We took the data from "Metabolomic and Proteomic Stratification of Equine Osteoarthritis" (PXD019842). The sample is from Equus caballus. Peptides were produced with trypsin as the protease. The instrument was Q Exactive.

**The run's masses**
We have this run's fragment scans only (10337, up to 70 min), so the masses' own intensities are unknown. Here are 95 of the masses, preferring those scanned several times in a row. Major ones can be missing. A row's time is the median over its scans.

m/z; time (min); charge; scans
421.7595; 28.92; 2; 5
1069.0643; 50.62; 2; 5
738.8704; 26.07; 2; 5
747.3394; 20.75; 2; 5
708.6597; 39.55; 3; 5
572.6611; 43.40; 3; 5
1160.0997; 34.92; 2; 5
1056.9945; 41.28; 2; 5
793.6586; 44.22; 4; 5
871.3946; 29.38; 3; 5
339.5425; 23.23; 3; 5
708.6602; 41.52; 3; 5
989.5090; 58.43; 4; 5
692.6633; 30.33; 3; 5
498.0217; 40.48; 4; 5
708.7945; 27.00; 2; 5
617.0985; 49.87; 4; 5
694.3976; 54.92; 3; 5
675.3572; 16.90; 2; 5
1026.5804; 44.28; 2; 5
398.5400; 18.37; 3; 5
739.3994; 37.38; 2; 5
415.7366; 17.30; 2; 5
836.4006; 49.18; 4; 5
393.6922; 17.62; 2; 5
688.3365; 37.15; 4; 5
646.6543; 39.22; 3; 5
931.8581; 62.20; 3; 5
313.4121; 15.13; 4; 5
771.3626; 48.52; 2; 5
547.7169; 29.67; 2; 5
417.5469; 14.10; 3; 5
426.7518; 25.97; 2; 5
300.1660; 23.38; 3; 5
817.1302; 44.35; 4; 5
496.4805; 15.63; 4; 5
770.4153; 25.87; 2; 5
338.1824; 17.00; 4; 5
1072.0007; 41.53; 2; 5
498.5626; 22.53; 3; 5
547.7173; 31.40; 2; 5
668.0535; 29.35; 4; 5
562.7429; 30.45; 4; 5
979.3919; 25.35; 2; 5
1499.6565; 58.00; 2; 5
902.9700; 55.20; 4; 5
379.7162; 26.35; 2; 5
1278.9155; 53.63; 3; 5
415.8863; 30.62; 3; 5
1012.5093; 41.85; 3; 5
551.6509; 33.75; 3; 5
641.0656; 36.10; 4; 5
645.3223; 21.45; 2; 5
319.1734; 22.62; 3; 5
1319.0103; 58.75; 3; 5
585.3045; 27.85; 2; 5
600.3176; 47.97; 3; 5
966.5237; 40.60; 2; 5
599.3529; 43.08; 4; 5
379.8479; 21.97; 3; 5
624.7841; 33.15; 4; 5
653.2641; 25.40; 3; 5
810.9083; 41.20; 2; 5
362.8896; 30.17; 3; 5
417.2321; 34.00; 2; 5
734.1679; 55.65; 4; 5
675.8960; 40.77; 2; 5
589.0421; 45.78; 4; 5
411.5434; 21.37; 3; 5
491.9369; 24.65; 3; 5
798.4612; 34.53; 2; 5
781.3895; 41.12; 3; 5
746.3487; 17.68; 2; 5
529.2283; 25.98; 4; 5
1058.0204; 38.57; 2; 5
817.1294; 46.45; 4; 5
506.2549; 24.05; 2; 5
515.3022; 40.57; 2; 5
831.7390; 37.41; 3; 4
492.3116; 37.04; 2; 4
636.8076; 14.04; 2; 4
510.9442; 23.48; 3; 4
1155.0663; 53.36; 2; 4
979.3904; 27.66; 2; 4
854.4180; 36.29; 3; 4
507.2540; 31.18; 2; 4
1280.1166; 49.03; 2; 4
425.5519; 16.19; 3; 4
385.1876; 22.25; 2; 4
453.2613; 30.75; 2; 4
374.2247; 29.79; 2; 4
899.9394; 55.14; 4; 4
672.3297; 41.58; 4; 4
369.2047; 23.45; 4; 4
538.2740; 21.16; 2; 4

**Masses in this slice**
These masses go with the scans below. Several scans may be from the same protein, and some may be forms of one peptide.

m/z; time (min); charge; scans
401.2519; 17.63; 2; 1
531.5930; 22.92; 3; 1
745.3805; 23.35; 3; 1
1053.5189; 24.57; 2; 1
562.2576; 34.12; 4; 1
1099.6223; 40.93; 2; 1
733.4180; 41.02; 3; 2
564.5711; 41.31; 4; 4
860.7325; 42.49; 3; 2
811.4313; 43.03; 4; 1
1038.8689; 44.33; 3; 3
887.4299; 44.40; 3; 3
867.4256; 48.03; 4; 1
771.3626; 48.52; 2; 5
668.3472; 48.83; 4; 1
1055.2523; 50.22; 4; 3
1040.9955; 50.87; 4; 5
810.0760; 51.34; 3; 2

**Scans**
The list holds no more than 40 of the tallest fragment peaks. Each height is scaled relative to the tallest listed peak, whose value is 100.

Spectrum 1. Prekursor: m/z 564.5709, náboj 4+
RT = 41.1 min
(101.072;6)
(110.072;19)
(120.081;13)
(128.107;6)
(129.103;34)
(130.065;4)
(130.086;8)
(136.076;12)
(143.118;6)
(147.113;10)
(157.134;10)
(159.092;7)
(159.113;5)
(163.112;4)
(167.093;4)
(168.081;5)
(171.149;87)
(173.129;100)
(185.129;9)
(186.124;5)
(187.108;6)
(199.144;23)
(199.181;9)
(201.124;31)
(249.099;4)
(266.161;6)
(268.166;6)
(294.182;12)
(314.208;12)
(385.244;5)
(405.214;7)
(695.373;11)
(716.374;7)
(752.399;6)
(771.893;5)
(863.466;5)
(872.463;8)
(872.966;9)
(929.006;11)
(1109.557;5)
Fragment ions: y1 +K (147.11) | y2 +F (294.18) | y6 (695.37) | y9 +DWL (1109.56) | y11²⁺ +H[Carbamidomethyl]K (716.37) | y14²⁺ +AIQ (872.46) | y15²⁺ +L (929.01) | b2 +VV (199.14) | y1-H2O (129.10) | y1-NH3 (130.09) | y3-H2O (405.21) | y12-NH3²⁺ (771.89) | y14-H2O²⁺ (863.47) | b3-H2O (268.17) | a2 (171.15) | internal LA-CO (157.13) | internal VS-CO (159.11) | internal SI-CO (173.13) | internal LA (185.13) | internal GK (186.12) | internal VS (187.11) | internal SI (201.12) | internal SIL (314.21) | internal SILA (385.24) | immonium Q (101.07) | immonium H (110.07) | immonium F (120.08) | immonium W (159.09) | y14²⁺ iso1 (872.97)
Top candidate: VVSILAIQH[Carbamidomethyl]KDWLSGKEFK, 0.25 or VVSILAIQHK[Carbamidomethyl]DWLSGKEFK, 0.10 or another sequence or form, 0.65
The site of the modification is ambiguous.
Source protein: Immunoglobulin heavy constant mu (IGHM, A0A5F5PLA4), if the peptide is right

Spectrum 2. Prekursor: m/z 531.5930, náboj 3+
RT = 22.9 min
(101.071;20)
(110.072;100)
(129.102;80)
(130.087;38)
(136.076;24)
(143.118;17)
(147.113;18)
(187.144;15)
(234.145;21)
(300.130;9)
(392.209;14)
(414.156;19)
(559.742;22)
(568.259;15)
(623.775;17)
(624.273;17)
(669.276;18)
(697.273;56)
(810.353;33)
Fragment ions: y1 +K (147.11) | y2 +S (234.15) | y7²⁺ (392.21) | b3 +C[Carbamidomethyl]RN[Ammonia-loss] (414.16) | b6 +PGE (697.27) | b7 +L (810.35) | b10²⁺ +HNG (559.74) | b11²⁺ +Q (623.78) | y1-H2O (129.10) | y1-NH3 (130.09) | a6 (669.28) | internal NGQ (300.13) | immonium Q (101.07) | immonium H (110.07) | b11²⁺ iso1 (624.27)
Top candidate: C[Carbamidomethyl]RN[Ammonia-loss]PGELHNGQISK, 0.70 or another sequence or form, 0.30
Source protein: Complement component 4 binding protein alpha (C4BPA, A0A3Q2HVB6), if the peptide is right

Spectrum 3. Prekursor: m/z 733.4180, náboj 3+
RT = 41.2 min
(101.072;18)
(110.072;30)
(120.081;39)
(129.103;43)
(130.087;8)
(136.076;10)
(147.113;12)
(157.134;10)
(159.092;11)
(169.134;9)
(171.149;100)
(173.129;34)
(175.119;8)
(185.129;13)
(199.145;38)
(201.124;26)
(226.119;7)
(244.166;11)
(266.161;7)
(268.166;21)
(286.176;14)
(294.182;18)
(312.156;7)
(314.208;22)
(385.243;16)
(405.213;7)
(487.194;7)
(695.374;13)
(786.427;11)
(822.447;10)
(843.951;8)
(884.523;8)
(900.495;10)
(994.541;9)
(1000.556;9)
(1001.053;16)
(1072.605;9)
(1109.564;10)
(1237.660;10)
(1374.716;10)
Fragment ions: y1 +K (147.11) | y2 +F (294.18) | y6 (695.37) | y8 +WL (994.54) | y9 +D (1109.56) | y10 +K (1237.66) | y11 +H (1374.72) | y14²⁺ +AIQ (843.95) | y15²⁺ +L (900.50) | y17²⁺ +SI (1000.56) | b2 +VV (199.15) | b3 +S (286.18) | y1-H2O (129.10) | y1-NH3 (130.09) | y3-H2O (405.21) | b3-H2O (268.17) | a2 (171.15) | internal LA-CO (157.13) | internal SI-CO (173.13) | internal LA (185.13) | internal SI (201.12) | internal HK (266.16) | internal SIL (314.21) | internal SILA (385.24) | immonium Q (101.07) | immonium H (110.07) | immonium F (120.08) | immonium W (159.09) | y17²⁺ iso1 (1001.05)
Top candidate: VVSILAIQHKDWLSGKEFK, 0.99
Source protein: Immunoglobulin heavy constant mu (IGHM, A0A5F5PLA4)

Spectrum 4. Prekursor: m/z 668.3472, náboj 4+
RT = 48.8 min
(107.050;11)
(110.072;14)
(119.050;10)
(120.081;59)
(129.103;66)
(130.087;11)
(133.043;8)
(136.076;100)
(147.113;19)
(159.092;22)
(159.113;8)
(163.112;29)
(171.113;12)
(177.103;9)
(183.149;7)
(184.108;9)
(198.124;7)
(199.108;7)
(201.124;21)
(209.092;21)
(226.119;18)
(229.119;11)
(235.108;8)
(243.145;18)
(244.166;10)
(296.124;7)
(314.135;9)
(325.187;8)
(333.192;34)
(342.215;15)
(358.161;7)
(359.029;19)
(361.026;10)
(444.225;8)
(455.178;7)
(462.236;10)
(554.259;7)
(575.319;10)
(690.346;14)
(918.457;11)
Fragment ions: y1 +K (147.11) | y2 +W (333.19) | y3 +E (462.24) | y4 +I (575.32) | y5 +D (690.35) | y7 +DI (918.46) | b2 +NK (243.15) | b3 +V (342.22) | y1-H2O (129.10) | y1-NH3 (130.09) | y3-H2O (444.23) | b2-NH3 (226.12) | b3-NH3 (325.19) | internal PT-CO (171.11) | internal PT (199.11) | internal VT (201.12) | internal DI (229.12) | internal PTD-H2O (296.12) | internal PTD (314.14) | internal DIE (358.16) | internal KDFY (554.26) | immonium F (120.08) | immonium C(cam) (133.04) | immonium Y (136.08) | immonium W (159.09)
Top candidate: NKVSVTC[Carbamidomethyl]LVKDFYPTDIDIEWK, 0.90
Source protein: Immunoglobulin heavy constant mu (IGHM, A0A5F5PLA4)

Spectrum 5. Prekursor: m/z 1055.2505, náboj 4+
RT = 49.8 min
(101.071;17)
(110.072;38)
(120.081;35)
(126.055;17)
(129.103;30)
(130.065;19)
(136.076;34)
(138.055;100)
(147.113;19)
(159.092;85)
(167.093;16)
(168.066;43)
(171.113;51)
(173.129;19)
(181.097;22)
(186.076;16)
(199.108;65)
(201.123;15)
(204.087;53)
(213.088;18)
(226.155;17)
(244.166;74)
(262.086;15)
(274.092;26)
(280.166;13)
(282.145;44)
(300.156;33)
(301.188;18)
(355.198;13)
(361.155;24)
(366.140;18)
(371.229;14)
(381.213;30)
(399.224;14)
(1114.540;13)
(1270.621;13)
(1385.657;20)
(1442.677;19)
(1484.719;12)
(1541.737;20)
Fragment ions: none
Top candidate: no reliable match

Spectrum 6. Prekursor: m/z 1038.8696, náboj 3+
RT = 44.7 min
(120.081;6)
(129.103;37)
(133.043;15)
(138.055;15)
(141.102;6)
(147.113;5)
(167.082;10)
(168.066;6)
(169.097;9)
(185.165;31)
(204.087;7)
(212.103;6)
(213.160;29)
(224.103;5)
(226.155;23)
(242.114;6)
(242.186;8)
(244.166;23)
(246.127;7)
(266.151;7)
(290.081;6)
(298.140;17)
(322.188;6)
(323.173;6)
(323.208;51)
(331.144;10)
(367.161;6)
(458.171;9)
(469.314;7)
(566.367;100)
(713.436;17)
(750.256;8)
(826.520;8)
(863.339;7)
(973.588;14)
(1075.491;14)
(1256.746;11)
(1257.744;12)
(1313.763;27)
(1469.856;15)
Fragment ions: y1 +K (147.11) | y2 +P (244.17) | y4 +PK (469.31) | y5 +P (566.37) | y6 +F (713.44) | y7 +I (826.52) | y8 +F (973.59) | y11 +PSV (1256.75) | y12 +G (1313.76) | y14 +GV (1469.86) | b2 +IV (213.16) | b9 (1075.49) | y1-H2O (129.10) | y2-H2O (226.16) | a2 (185.17) | internal PA-CO (141.10) | internal PA (169.10) | internal GPS-H2O (224.10) | internal GPS (242.11) | internal IK (242.19) | internal EC[Carbamidomethyl] (290.08) | internal PAE (298.14) | internal PPK (323.21) | internal C[Carbamidomethyl]LG (331.14) | internal C[Carbamidomethyl]PAE (458.17) | immonium F (120.08) | immonium C(cam) (133.04) | y11 iso1 (1257.74)
Top candidate: IVIKEC[Carbamidomethyl]N[Deamidated]GC[Carbamidomethyl]PAEC[Carbamidomethyl]LGVGPSVFIFPPKPK, 0.90
Source protein: Immunoglobulin heavy constant mu (IGHM, A0A5F5PLA4)

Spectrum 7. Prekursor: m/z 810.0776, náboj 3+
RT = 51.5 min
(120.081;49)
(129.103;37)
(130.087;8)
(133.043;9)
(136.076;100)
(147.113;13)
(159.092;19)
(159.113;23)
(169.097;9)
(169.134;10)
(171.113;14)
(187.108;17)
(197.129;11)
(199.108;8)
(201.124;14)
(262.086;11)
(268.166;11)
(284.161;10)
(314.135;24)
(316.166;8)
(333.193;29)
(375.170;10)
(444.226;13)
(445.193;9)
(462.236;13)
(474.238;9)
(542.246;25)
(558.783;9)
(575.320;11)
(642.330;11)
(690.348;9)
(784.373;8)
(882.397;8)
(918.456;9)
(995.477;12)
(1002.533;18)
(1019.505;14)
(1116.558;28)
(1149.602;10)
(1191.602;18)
Relative to scan 4, this peptide measures about 242.15 Da lighter. Recurring here: that scan's y1, y2, y3, y4, y5 and y7.
Fragment ions: y1 +K (147.11) | y2 +W (333.19) | y3 +E (462.24) | y4 +I (575.32) | y5 +D (690.35) | y7 +DI (918.46) | y8 +T (1019.51) | y9 +P (1116.56) | y9²⁺ (558.78) | b2 +VS (187.11) | b9 (1002.53) | b10 +F (1149.60) | y1-H2O (129.10) | y1-NH3 (130.09) | y2-NH3 (316.17) | y3-H2O (444.23) | b2-H2O (169.10) | b3-H2O (268.17) | b6-H2O (642.33) | a2 (159.11) | internal PT-CO (171.11) | internal PT (199.11) | internal VT (201.12) | internal TC[Carbamidomethyl] (262.09) | internal PTD (314.14) | internal TC[Carbamidomethyl]L (375.17) | internal TDID (445.19) | internal VTC[Carbamidomethyl]L (474.24) | internal PTDID (542.25) | immonium F (120.08) | immonium C(cam) (133.04) | immonium Y (136.08) | immonium W (159.09)
Top candidate: VSVTC[Carbamidomethyl]LVKDFYPTDIDIEWK, 0.99
Source protein: Immunoglobulin heavy constant mu (IGHM, A0A5F5PLA4)

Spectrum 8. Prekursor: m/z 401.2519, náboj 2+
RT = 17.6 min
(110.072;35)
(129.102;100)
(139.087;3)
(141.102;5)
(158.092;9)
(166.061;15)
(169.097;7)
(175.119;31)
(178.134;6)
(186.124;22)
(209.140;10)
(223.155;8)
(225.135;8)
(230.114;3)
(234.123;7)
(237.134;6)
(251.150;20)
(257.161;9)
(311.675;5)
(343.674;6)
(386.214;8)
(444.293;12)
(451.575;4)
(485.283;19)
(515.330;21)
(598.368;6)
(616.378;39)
Fragment ions: y1 +R (175.12) | y4 +GLV (444.29) | y5 +A (515.33) | y6 +T (616.38) | b2 +GK (186.12) | y1-NH3 (158.09) | y2-NH3 (257.16) | y6-H2O (598.37) | b2-NH3 (169.10) | internal TAG (230.11)
Top candidate: GKTAGLVR, 0.90

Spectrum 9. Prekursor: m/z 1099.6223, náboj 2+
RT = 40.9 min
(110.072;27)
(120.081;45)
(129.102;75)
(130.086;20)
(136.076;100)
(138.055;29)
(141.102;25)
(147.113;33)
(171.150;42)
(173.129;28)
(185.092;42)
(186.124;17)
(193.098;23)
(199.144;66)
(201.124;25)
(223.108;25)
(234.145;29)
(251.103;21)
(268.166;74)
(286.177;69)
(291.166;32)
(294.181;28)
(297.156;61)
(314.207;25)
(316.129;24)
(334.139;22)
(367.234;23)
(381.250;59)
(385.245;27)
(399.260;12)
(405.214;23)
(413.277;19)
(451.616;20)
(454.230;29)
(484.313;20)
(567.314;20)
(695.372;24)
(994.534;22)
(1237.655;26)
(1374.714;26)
Same neutral mass as scan 3, at another charge and at about the same time. Shared peaks include scan 3's b2, b3, y1, y2, y6, y8, y10 and y11.
Fragment ions: y1 +K (147.11) | y2 +F (294.18) | y6 (695.37) | y8 +WL (994.53) | y10 +KD (1237.66) | y11 +H (1374.71) | b2 +VV (199.14) | b3 +S (286.18) | b4 +I (399.26) | y1-H2O (129.10) | y1-NH3 (130.09) | y3-H2O (405.21) | b3-H2O (268.17) | b4-H2O (381.25) | a2 (171.15) | internal SI-CO (173.13) | internal GK (186.12) | internal SI (201.12) | internal SIL (314.21) | internal SILA (385.25) | internal VSIL (413.28) | immonium H (110.07) | immonium F (120.08)
Top candidate: VVSILAIQHKDWLSGKEFK, 0.99
Source protein: Immunoglobulin heavy constant mu (IGHM, A0A5F5PLA4)

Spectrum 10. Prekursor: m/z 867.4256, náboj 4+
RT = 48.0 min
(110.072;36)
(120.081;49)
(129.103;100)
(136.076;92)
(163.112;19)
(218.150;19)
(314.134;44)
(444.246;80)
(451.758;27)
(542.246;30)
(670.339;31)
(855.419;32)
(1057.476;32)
Fragment ions: y2 +AK (218.15) | y4 +PE (444.25) | y6 +PE (670.34) | y8 +GQ (855.42) | y10 +SN[Deamidated] (1057.48) | y1-H2O (129.10) | internal PTD (314.13) | internal PTDID (542.25) | immonium F (120.08) | immonium Y (136.08)
Top candidate: VSVTC[Carbamidomethyl]LVKDFYPTDIDIEWKSN[Deamidated]GQPEPEAK, 0.60 or another sequence or form, 0.40
Source protein: Immunoglobulin heavy constant mu (IGHM, A0A5F5PLA4), if the peptide is right

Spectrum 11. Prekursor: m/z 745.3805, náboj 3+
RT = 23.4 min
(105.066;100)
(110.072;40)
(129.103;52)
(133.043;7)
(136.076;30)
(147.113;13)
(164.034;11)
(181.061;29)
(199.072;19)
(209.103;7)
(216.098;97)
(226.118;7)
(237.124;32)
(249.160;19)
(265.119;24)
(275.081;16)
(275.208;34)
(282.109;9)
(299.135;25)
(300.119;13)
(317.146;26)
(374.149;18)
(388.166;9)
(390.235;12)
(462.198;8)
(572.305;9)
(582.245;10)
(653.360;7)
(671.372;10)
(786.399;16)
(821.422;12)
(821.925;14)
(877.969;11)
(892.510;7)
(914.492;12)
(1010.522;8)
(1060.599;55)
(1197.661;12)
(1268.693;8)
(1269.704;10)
Fragment ions: y1 +K (147.11) | y2 +K (275.21) | y3 +D (390.24) | y8 (892.51) | y10 +PA (1060.60) | y11 +H (1197.66) | y12 +A (1268.69) | y15²⁺ +C[Carbamidomethyl]NV (821.42) | y16²⁺ +I (877.97) | b2 +SQ (216.10) | b3 +T (317.15) | y1-H2O (129.10) | b2-NH3 (199.07) | b3-H2O (299.14) | b3-NH3 (300.12) | b4-H2O (462.20) | internal AH (209.10) | internal TY-CO (237.12) | internal TY (265.12) | internal C[Carbamidomethyl]N (275.08) | internal C[Carbamidomethyl]NV (374.15) | internal IC[Carbamidomethyl]N (388.17) | internal PASSTK (572.31) | immonium H (110.07) | immonium C(cam) (133.04) | immonium Y (136.08) | y15²⁺ iso1 (821.93) | y12 iso1 (1269.70)
Top candidate: SQTYIC[Carbamidomethyl]NVAHPASSTKVDKK, 0.99
Source protein: Immunoglobulin heavy constant mu (IGHM, A0A5F5PLA4)

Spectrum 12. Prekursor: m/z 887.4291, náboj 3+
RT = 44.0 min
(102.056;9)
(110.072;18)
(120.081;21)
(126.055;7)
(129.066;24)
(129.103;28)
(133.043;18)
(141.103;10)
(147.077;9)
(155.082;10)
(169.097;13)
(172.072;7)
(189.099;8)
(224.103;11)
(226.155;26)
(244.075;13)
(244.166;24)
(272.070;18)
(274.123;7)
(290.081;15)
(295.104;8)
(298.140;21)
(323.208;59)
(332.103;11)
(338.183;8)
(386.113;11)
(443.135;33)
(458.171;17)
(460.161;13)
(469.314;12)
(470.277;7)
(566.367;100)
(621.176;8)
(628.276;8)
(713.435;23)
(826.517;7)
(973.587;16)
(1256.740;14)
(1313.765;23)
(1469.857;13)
Compared with scan 6, the neutral mass is about 454.32 Da lighter. Recurring here: that scan's y4, y5, y6, y7, y8, y11, y12 and y14. Shifted by that mass: that scan's b9 to 621.18 (b5 here).
Fragment ions: y2 +PK (244.17) | y4 +PK (469.31) | y5 +P (566.37) | y6 +F (713.44) | y7 +I (826.52) | y8 +F (973.59) | y11 +PSV (1256.74) | y12 +G (1313.77) | y14 +GV (1469.86) | b2 +EC[Carbamidomethyl] (290.08) | b5 +NGC[Carbamidomethyl] (621.18) | y1-H2O (129.10) | y2-H2O (226.16) | b2-H2O (272.07) | b3-H2O (386.11) | b4-H2O (443.14) | a1 (102.06) | internal PA-CO (141.10) | internal GP (155.08) | internal PA (169.10) | internal NG (172.07) | internal C[Carbamidomethyl]L (274.12) | internal PAE (298.14) | internal PPK (323.21) | internal C[Carbamidomethyl]NG (332.10) | internal C[Carbamidomethyl]PAE (458.17) | internal FPPK (470.28) | internal PAEC[Carbamidomethyl]LG (628.28) | immonium F (120.08) | immonium C(cam) (133.04)
Top candidate: EC[Carbamidomethyl]NGC[Carbamidomethyl]PAEC[Carbamidomethyl]LGVGPSVFIFPPKPK, 0.90
Source protein: Immunoglobulin heavy constant mu (IGHM, A0A5F5PLA4)

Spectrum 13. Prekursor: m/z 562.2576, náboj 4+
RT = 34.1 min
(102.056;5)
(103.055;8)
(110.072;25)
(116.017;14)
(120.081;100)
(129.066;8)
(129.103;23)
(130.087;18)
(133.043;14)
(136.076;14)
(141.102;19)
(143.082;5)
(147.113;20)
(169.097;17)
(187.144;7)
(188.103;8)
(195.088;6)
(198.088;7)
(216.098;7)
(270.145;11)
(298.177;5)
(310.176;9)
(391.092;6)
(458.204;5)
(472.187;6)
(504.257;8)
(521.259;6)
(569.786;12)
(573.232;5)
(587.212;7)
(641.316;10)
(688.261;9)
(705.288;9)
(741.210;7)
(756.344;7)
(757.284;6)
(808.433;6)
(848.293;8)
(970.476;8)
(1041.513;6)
Fragment ions: y1 +K (147.11) | y2 +Y (310.18) | y4 +GH (504.26) | y5 +H (641.32) | y6 +D (756.34) | y8 +TI (970.48) | y9 +A (1041.51) | y9²⁺ (521.26) | y10²⁺ +P (569.79) | b3 +TPV (298.18) | b4 +C[Carbamidomethyl] (458.20) | b5 +D (573.23) | b6 +D (688.26) | b7 +C[Carbamidomethyl] (848.29) | y1-H2O (129.10) | y1-NH3 (130.09) | internal PA-CO (141.10) | internal PA (169.10) | internal HG (195.09) | internal PAT (270.15) | internal C[Carbamidomethyl]DD (391.09) | internal PVC[Carbamidomethyl]D (472.19) | internal PVC[Carbamidomethyl]DD (587.21) | immonium H (110.07) | immonium F (120.08) | immonium C(cam) (133.04) | immonium Y (136.08)
Top candidate: TPVC[Carbamidomethyl]DDC[Carbamidomethyl]IFPATIDHGHYK, 0.99
Source protein: Complement component 4 binding protein alpha (C4BPA, A0A3Q2HVB6)

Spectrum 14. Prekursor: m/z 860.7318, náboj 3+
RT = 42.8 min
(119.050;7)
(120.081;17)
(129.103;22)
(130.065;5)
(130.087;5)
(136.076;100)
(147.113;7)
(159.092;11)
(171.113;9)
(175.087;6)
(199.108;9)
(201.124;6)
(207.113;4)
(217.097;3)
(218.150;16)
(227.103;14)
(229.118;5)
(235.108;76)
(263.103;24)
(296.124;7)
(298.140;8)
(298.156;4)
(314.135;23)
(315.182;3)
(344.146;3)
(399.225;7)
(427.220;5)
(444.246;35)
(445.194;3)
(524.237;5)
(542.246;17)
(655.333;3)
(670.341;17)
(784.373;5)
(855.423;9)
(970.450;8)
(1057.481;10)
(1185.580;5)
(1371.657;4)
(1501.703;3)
Fragment ions: y1 +K (147.11) | y2 +A (218.15) | y4 +PE (444.25) | y6 +PE (670.34) | y8 +GQ (855.42) | y9 +N[Deamidated] (970.45) | y10 +S (1057.48) | y11 +K (1185.58) | y12 +W (1371.66) | b2 +DF (263.10) | y1-H2O (129.10) | y1-NH3 (130.09) | y2-NH3 (201.12) | y4-NH3 (427.22) | a2 (235.11) | internal PT-CO (171.11) | internal PT (199.11) | internal PE (227.10) | internal DI (229.12) | internal PTD-H2O (296.12) | internal PEA (298.14) | internal PTD (314.14) | internal WK (315.18) | internal DID (344.15) | internal TDID (445.19) | internal PEPEA (524.24) | internal PTDID (542.25) | internal PTDIDI (655.33) | immonium F (120.08) | immonium Y (136.08) | immonium W (159.09)
Top candidate: DFYPTDIDIEWKSN[Deamidated]GQPEPEAK, 0.90
Source protein: Immunoglobulin heavy constant mu (IGHM, A0A5F5PLA4)

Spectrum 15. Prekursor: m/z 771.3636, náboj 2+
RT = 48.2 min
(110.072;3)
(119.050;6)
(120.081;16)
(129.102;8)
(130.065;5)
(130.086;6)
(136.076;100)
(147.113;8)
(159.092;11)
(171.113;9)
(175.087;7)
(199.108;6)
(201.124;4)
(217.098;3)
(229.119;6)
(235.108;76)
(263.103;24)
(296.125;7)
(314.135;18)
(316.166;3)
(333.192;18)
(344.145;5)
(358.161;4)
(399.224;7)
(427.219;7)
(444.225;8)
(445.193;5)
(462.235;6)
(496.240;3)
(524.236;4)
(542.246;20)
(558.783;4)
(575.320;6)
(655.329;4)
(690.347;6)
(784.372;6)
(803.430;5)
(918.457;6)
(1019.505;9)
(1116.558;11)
Compared with scan 7, this peptide measures about 886.50 Da lighter. Recurring here: that scan's y2, y3, y4, y5, y7, y8, y9 and y9²⁺. Shifted by that mass: scan 7's b10 to 263.10 (b2 here).
Fragment ions: y1 +K (147.11) | y2 +W (333.19) | y3 +E (462.24) | y4 +I (575.32) | y5 +D (690.35) | y6 +I (803.43) | y7 +D (918.46) | y8 +T (1019.51) | y9 +P (1116.56) | y9²⁺ (558.78) | b2 +DF (263.10) | y1-H2O (129.10) | y1-NH3 (130.09) | y2-NH3 (316.17) | y3-H2O (444.23) | a2 (235.11) | internal PT-CO (171.11) | internal PT (199.11) | internal DI-CO (201.12) | internal DI (229.12) | internal PTD-H2O (296.13) | internal PTD (314.14) | internal DID (344.15) | internal DIE (358.16) | internal PTDI (427.22) | internal TDID (445.19) | internal PTDID (542.25) | internal PTDIDI (655.33) | immonium F (120.08) | immonium Y (136.08) | immonium W (159.09)
Top candidate: DFYPTDIDIEWK, 0.99
Source protein: Immunoglobulin heavy constant mu (IGHM, A0A5F5PLA4)

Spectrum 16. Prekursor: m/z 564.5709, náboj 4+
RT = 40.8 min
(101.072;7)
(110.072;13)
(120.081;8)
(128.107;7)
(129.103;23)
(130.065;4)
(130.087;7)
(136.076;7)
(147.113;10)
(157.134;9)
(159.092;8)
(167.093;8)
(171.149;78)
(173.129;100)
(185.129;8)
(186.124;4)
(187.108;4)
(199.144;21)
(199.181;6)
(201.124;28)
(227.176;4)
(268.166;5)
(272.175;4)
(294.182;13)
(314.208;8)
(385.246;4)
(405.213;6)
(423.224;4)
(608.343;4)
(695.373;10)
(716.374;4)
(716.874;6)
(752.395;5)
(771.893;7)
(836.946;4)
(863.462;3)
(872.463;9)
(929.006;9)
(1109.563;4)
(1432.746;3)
Relative to scan 3, this peptide measures about 57.02 Da heavier. The peaks in common include scan 3's b2, y1, y2, y6 and y9. Shifted by that mass, divided by the ion's charge: that scan's y14²⁺ to 872.46, y15²⁺ to 929.01.
Fragment ions: y1 +K (147.11) | y2 +F (294.18) | y3 +E (423.22) | y5 +GK (608.34) | y6 +S (695.37) | y9 +DWL (1109.56) | y11²⁺ +H[Carbamidomethyl]K (716.37) | y13²⁺ +IQ (836.95) | y14²⁺ +A (872.46) | y15²⁺ +L (929.01) | b2 +VV (199.14) | y1-H2O (129.10) | y1-NH3 (130.09) | y3-H2O (405.21) | y12-NH3²⁺ (771.89) | y14-H2O²⁺ (863.46) | b3-H2O (268.17) | a2 (171.15) | internal LA-CO (157.13) | internal SI-CO (173.13) | internal LA (185.13) | internal GK (186.12) | internal VS (187.11) | internal IL-CO (199.18) | internal SI (201.12) | internal IL (227.18) | internal SIL (314.21) | internal SILA (385.25) | immonium Q (101.07) | immonium H (110.07) | immonium F (120.08) | immonium W (159.09) | y11²⁺ iso1 (716.87)
Top candidate: VVSILAIQH[Carbamidomethyl]KDWLSGKEFK, 0.50 or VVSILAIQHK[Carbamidomethyl]DWLSGKEFK, 0.20 or another sequence or form, 0.30
The site of the modification is ambiguous.
Source protein: Immunoglobulin heavy constant mu (IGHM, A0A5F5PLA4), if the peptide is right

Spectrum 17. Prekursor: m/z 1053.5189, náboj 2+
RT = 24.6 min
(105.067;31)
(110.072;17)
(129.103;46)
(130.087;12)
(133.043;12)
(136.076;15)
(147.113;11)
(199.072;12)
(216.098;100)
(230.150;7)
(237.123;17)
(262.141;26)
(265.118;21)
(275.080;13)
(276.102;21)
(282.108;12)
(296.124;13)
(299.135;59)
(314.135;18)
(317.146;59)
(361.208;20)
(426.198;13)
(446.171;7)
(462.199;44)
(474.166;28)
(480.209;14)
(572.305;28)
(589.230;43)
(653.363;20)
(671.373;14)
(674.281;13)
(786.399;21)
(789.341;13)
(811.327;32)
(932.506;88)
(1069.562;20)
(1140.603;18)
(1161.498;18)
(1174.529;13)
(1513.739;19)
Relative to scan 11, the neutral mass is about 128.10 Da lighter. Recurring here: that scan's b2, b3 and y1. Shifted by that mass: scan 11's y3 to 262.14 (y2 here), y10 to 932.51 (y9 here), y11 to 1069.56 (y10 here), y12 to 1140.60 (y11 here).
Fragment ions: y1 +K (147.11) | y2 +D (262.14) | y3 +V (361.21) | y9 (932.51) | y10 +H (1069.56) | y11 +A (1140.60) | y14 +C[Carbamidomethyl]NV (1513.74) | b2 +SQ (216.10) | b3 +T (317.15) | b4 +Y (480.21) | b10 (1174.53) | y1-H2O (129.10) | y1-NH3 (130.09) | b2-NH3 (199.07) | b3-H2O (299.14) | b4-H2O (462.20) | internal TK (230.15) | internal TY-CO (237.12) | internal TY (265.12) | internal C[Carbamidomethyl]N (275.08) | internal PASSTK (572.31) | immonium H (110.07) | immonium C(cam) (133.04) | immonium Y (136.08)
Top candidate: SQTYIC[Carbamidomethyl]NVAHPASSTKVDK, 0.99
Source protein: Immunoglobulin heavy constant mu (IGHM, A0A5F5PLA4)

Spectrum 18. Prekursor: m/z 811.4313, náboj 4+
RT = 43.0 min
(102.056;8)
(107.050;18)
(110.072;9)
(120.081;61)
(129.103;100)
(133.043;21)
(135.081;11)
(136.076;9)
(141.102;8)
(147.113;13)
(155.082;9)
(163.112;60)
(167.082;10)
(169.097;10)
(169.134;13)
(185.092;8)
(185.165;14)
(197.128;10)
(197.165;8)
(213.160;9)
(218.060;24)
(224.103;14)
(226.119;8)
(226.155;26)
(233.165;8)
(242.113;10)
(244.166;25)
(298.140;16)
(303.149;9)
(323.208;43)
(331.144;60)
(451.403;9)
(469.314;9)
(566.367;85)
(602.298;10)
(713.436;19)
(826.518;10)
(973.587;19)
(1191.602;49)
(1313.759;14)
Fragment ions: y1 +K (147.11) | y2 +P (244.17) | y4 +PK (469.31) | y5 +P (566.37) | y6 +F (713.44) | y7 +I (826.52) | y8 +F (973.59) | y12 (1313.76) | y1-H2O (129.10) | y2-H2O (226.16) | internal GPS-H2O (224.10) | internal GPS (242.11) | internal PAE (298.14) | internal PPK (323.21) | internal C[Carbamidomethyl]LG (331.14) | immonium E (102.06) | immonium F (120.08) | immonium C(cam) (133.04)
Top candidate: KIVIKEC[Carbamidomethyl]NGC[Carbamidomethyl]PAEC[Carbamidomethyl]LGVGPSVFIFPPKPK isolated at M+1, 0.70 or KIVIKEC[Carbamidomethyl]N[Deamidated]GC[Carbamidomethyl]PAEC[Carbamidomethyl]LGVGPSVFIFPPKPK, 0.20
The 1 Da shift has two readings: isotope or deamidation.
Source protein: Immunoglobulin heavy constant mu (IGHM, A0A5F5PLA4)

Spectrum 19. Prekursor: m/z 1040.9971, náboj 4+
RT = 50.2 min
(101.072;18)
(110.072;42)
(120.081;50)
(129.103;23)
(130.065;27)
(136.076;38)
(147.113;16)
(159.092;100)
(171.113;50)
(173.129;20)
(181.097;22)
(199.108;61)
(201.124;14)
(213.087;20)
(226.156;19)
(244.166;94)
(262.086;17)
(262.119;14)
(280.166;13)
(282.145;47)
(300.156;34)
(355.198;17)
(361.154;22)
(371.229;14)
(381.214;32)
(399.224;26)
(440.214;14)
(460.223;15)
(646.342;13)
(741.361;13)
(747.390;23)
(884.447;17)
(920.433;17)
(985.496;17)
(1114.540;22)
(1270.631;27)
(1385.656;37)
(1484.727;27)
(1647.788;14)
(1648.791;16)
Fragment ions: y1 +K (147.11) | y2 +P (244.17) | y6 (646.34) | y7 +T (747.39) | y8 +H (884.45) | y9 +T (985.50) | y10 +E (1114.54) | y12 +GV (1270.63) | y13 +D (1385.66) | y14 +V (1484.73) | y15 +Y (1647.79) | b2 +TP (199.11) | b3 +T (300.16) | b4 +V (399.22) | b17²⁺ (920.43) | y1-H2O (129.10) | y2-H2O (226.16) | y3-H2O (355.20) | b2-H2O (181.10) | b3-H2O (282.15) | b4-H2O (381.21) | b7-H2O (741.36) | a2 (171.11) | a4 (371.23) | internal TV-CO (173.13) | internal TV (201.12) | internal PD (213.09) | internal TC[Carbamidomethyl] (262.09) | internal FN (262.12) | internal VTC[Carbamidomethyl] (361.15) | internal PDVQ (440.21) | internal VTC[Carbamidomethyl]V (460.22) | immonium Q (101.07) | immonium H (110.07) | immonium F (120.08) | immonium Y (136.08) | immonium W (159.09) | y15 iso1 (1648.79)
Top candidate: TPTVTC[Carbamidomethyl]VVVDVGHDFPDVQFNWYVDGVETHTATTEPK, 0.90
Source protein: Immunoglobulin heavy constant mu (IGHM, A0A5F5PLA4)

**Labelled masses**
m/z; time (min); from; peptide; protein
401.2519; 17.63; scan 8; GKTAGLVR; -
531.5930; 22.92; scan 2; C[Carbamidomethyl]RN[Ammonia-loss]PGELHNGQISK (uncertain); C4BPA, if the peptide is right
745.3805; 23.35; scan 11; SQTYIC[Carbamidomethyl]NVAHPASSTKVDKK; IGHM
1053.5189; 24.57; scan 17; SQTYIC[Carbamidomethyl]NVAHPASSTKVDK; IGHM
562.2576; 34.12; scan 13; TPVC[Carbamidomethyl]DDC[Carbamidomethyl]IFPATIDHGHYK; C4BPA
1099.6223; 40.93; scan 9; VVSILAIQHKDWLSGKEFK; IGHM
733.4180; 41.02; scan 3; VVSILAIQHKDWLSGKEFK; IGHM
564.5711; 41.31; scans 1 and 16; VVSILAIQH[Carbamidomethyl]KDWLSGKEFK (uncertain); IGHM, if the peptide is right
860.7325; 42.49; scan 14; DFYPTDIDIEWKSN[Deamidated]GQPEPEAK; IGHM
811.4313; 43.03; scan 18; KIVIKEC[Carbamidomethyl]NGC[Carbamidomethyl]PAEC[Carbamidomethyl]LGVGPSVFIFPPKPK isolated at M+1 (uncertain); IGHM
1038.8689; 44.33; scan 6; IVIKEC[Carbamidomethyl]N[Deamidated]GC[Carbamidomethyl]PAEC[Carbamidomethyl]LGVGPSVFIFPPKPK; IGHM
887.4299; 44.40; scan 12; EC[Carbamidomethyl]NGC[Carbamidomethyl]PAEC[Carbamidomethyl]LGVGPSVFIFPPKPK; IGHM
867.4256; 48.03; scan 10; VSVTC[Carbamidomethyl]LVKDFYPTDIDIEWKSN[Deamidated]GQPEPEAK (uncertain); IGHM, if the peptide is right
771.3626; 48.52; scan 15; DFYPTDIDIEWK; IGHM
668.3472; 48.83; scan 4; NKVSVTC[Carbamidomethyl]LVKDFYPTDIDIEWK; IGHM
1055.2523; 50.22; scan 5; not assigned; -
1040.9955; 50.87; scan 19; TPTVTC[Carbamidomethyl]VVVDVGHDFPDVQFNWYVDGVETHTATTEPK; IGHM
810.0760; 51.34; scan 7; VSVTC[Carbamidomethyl]LVKDFYPTDIDIEWK; IGHM

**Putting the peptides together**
- Scans 3, 4, 6, 7, 9, 11, 12, 14, 15, 17, 18 and 19: 11 peptides of Immunoglobulin heavy constant mu (IGHM, A0A5F5PLA4). These scans cover residues 208-255, 263-299, 309-327 and 368-399 of its 525 residues. Scans 1, 10 and 16 may belong here too.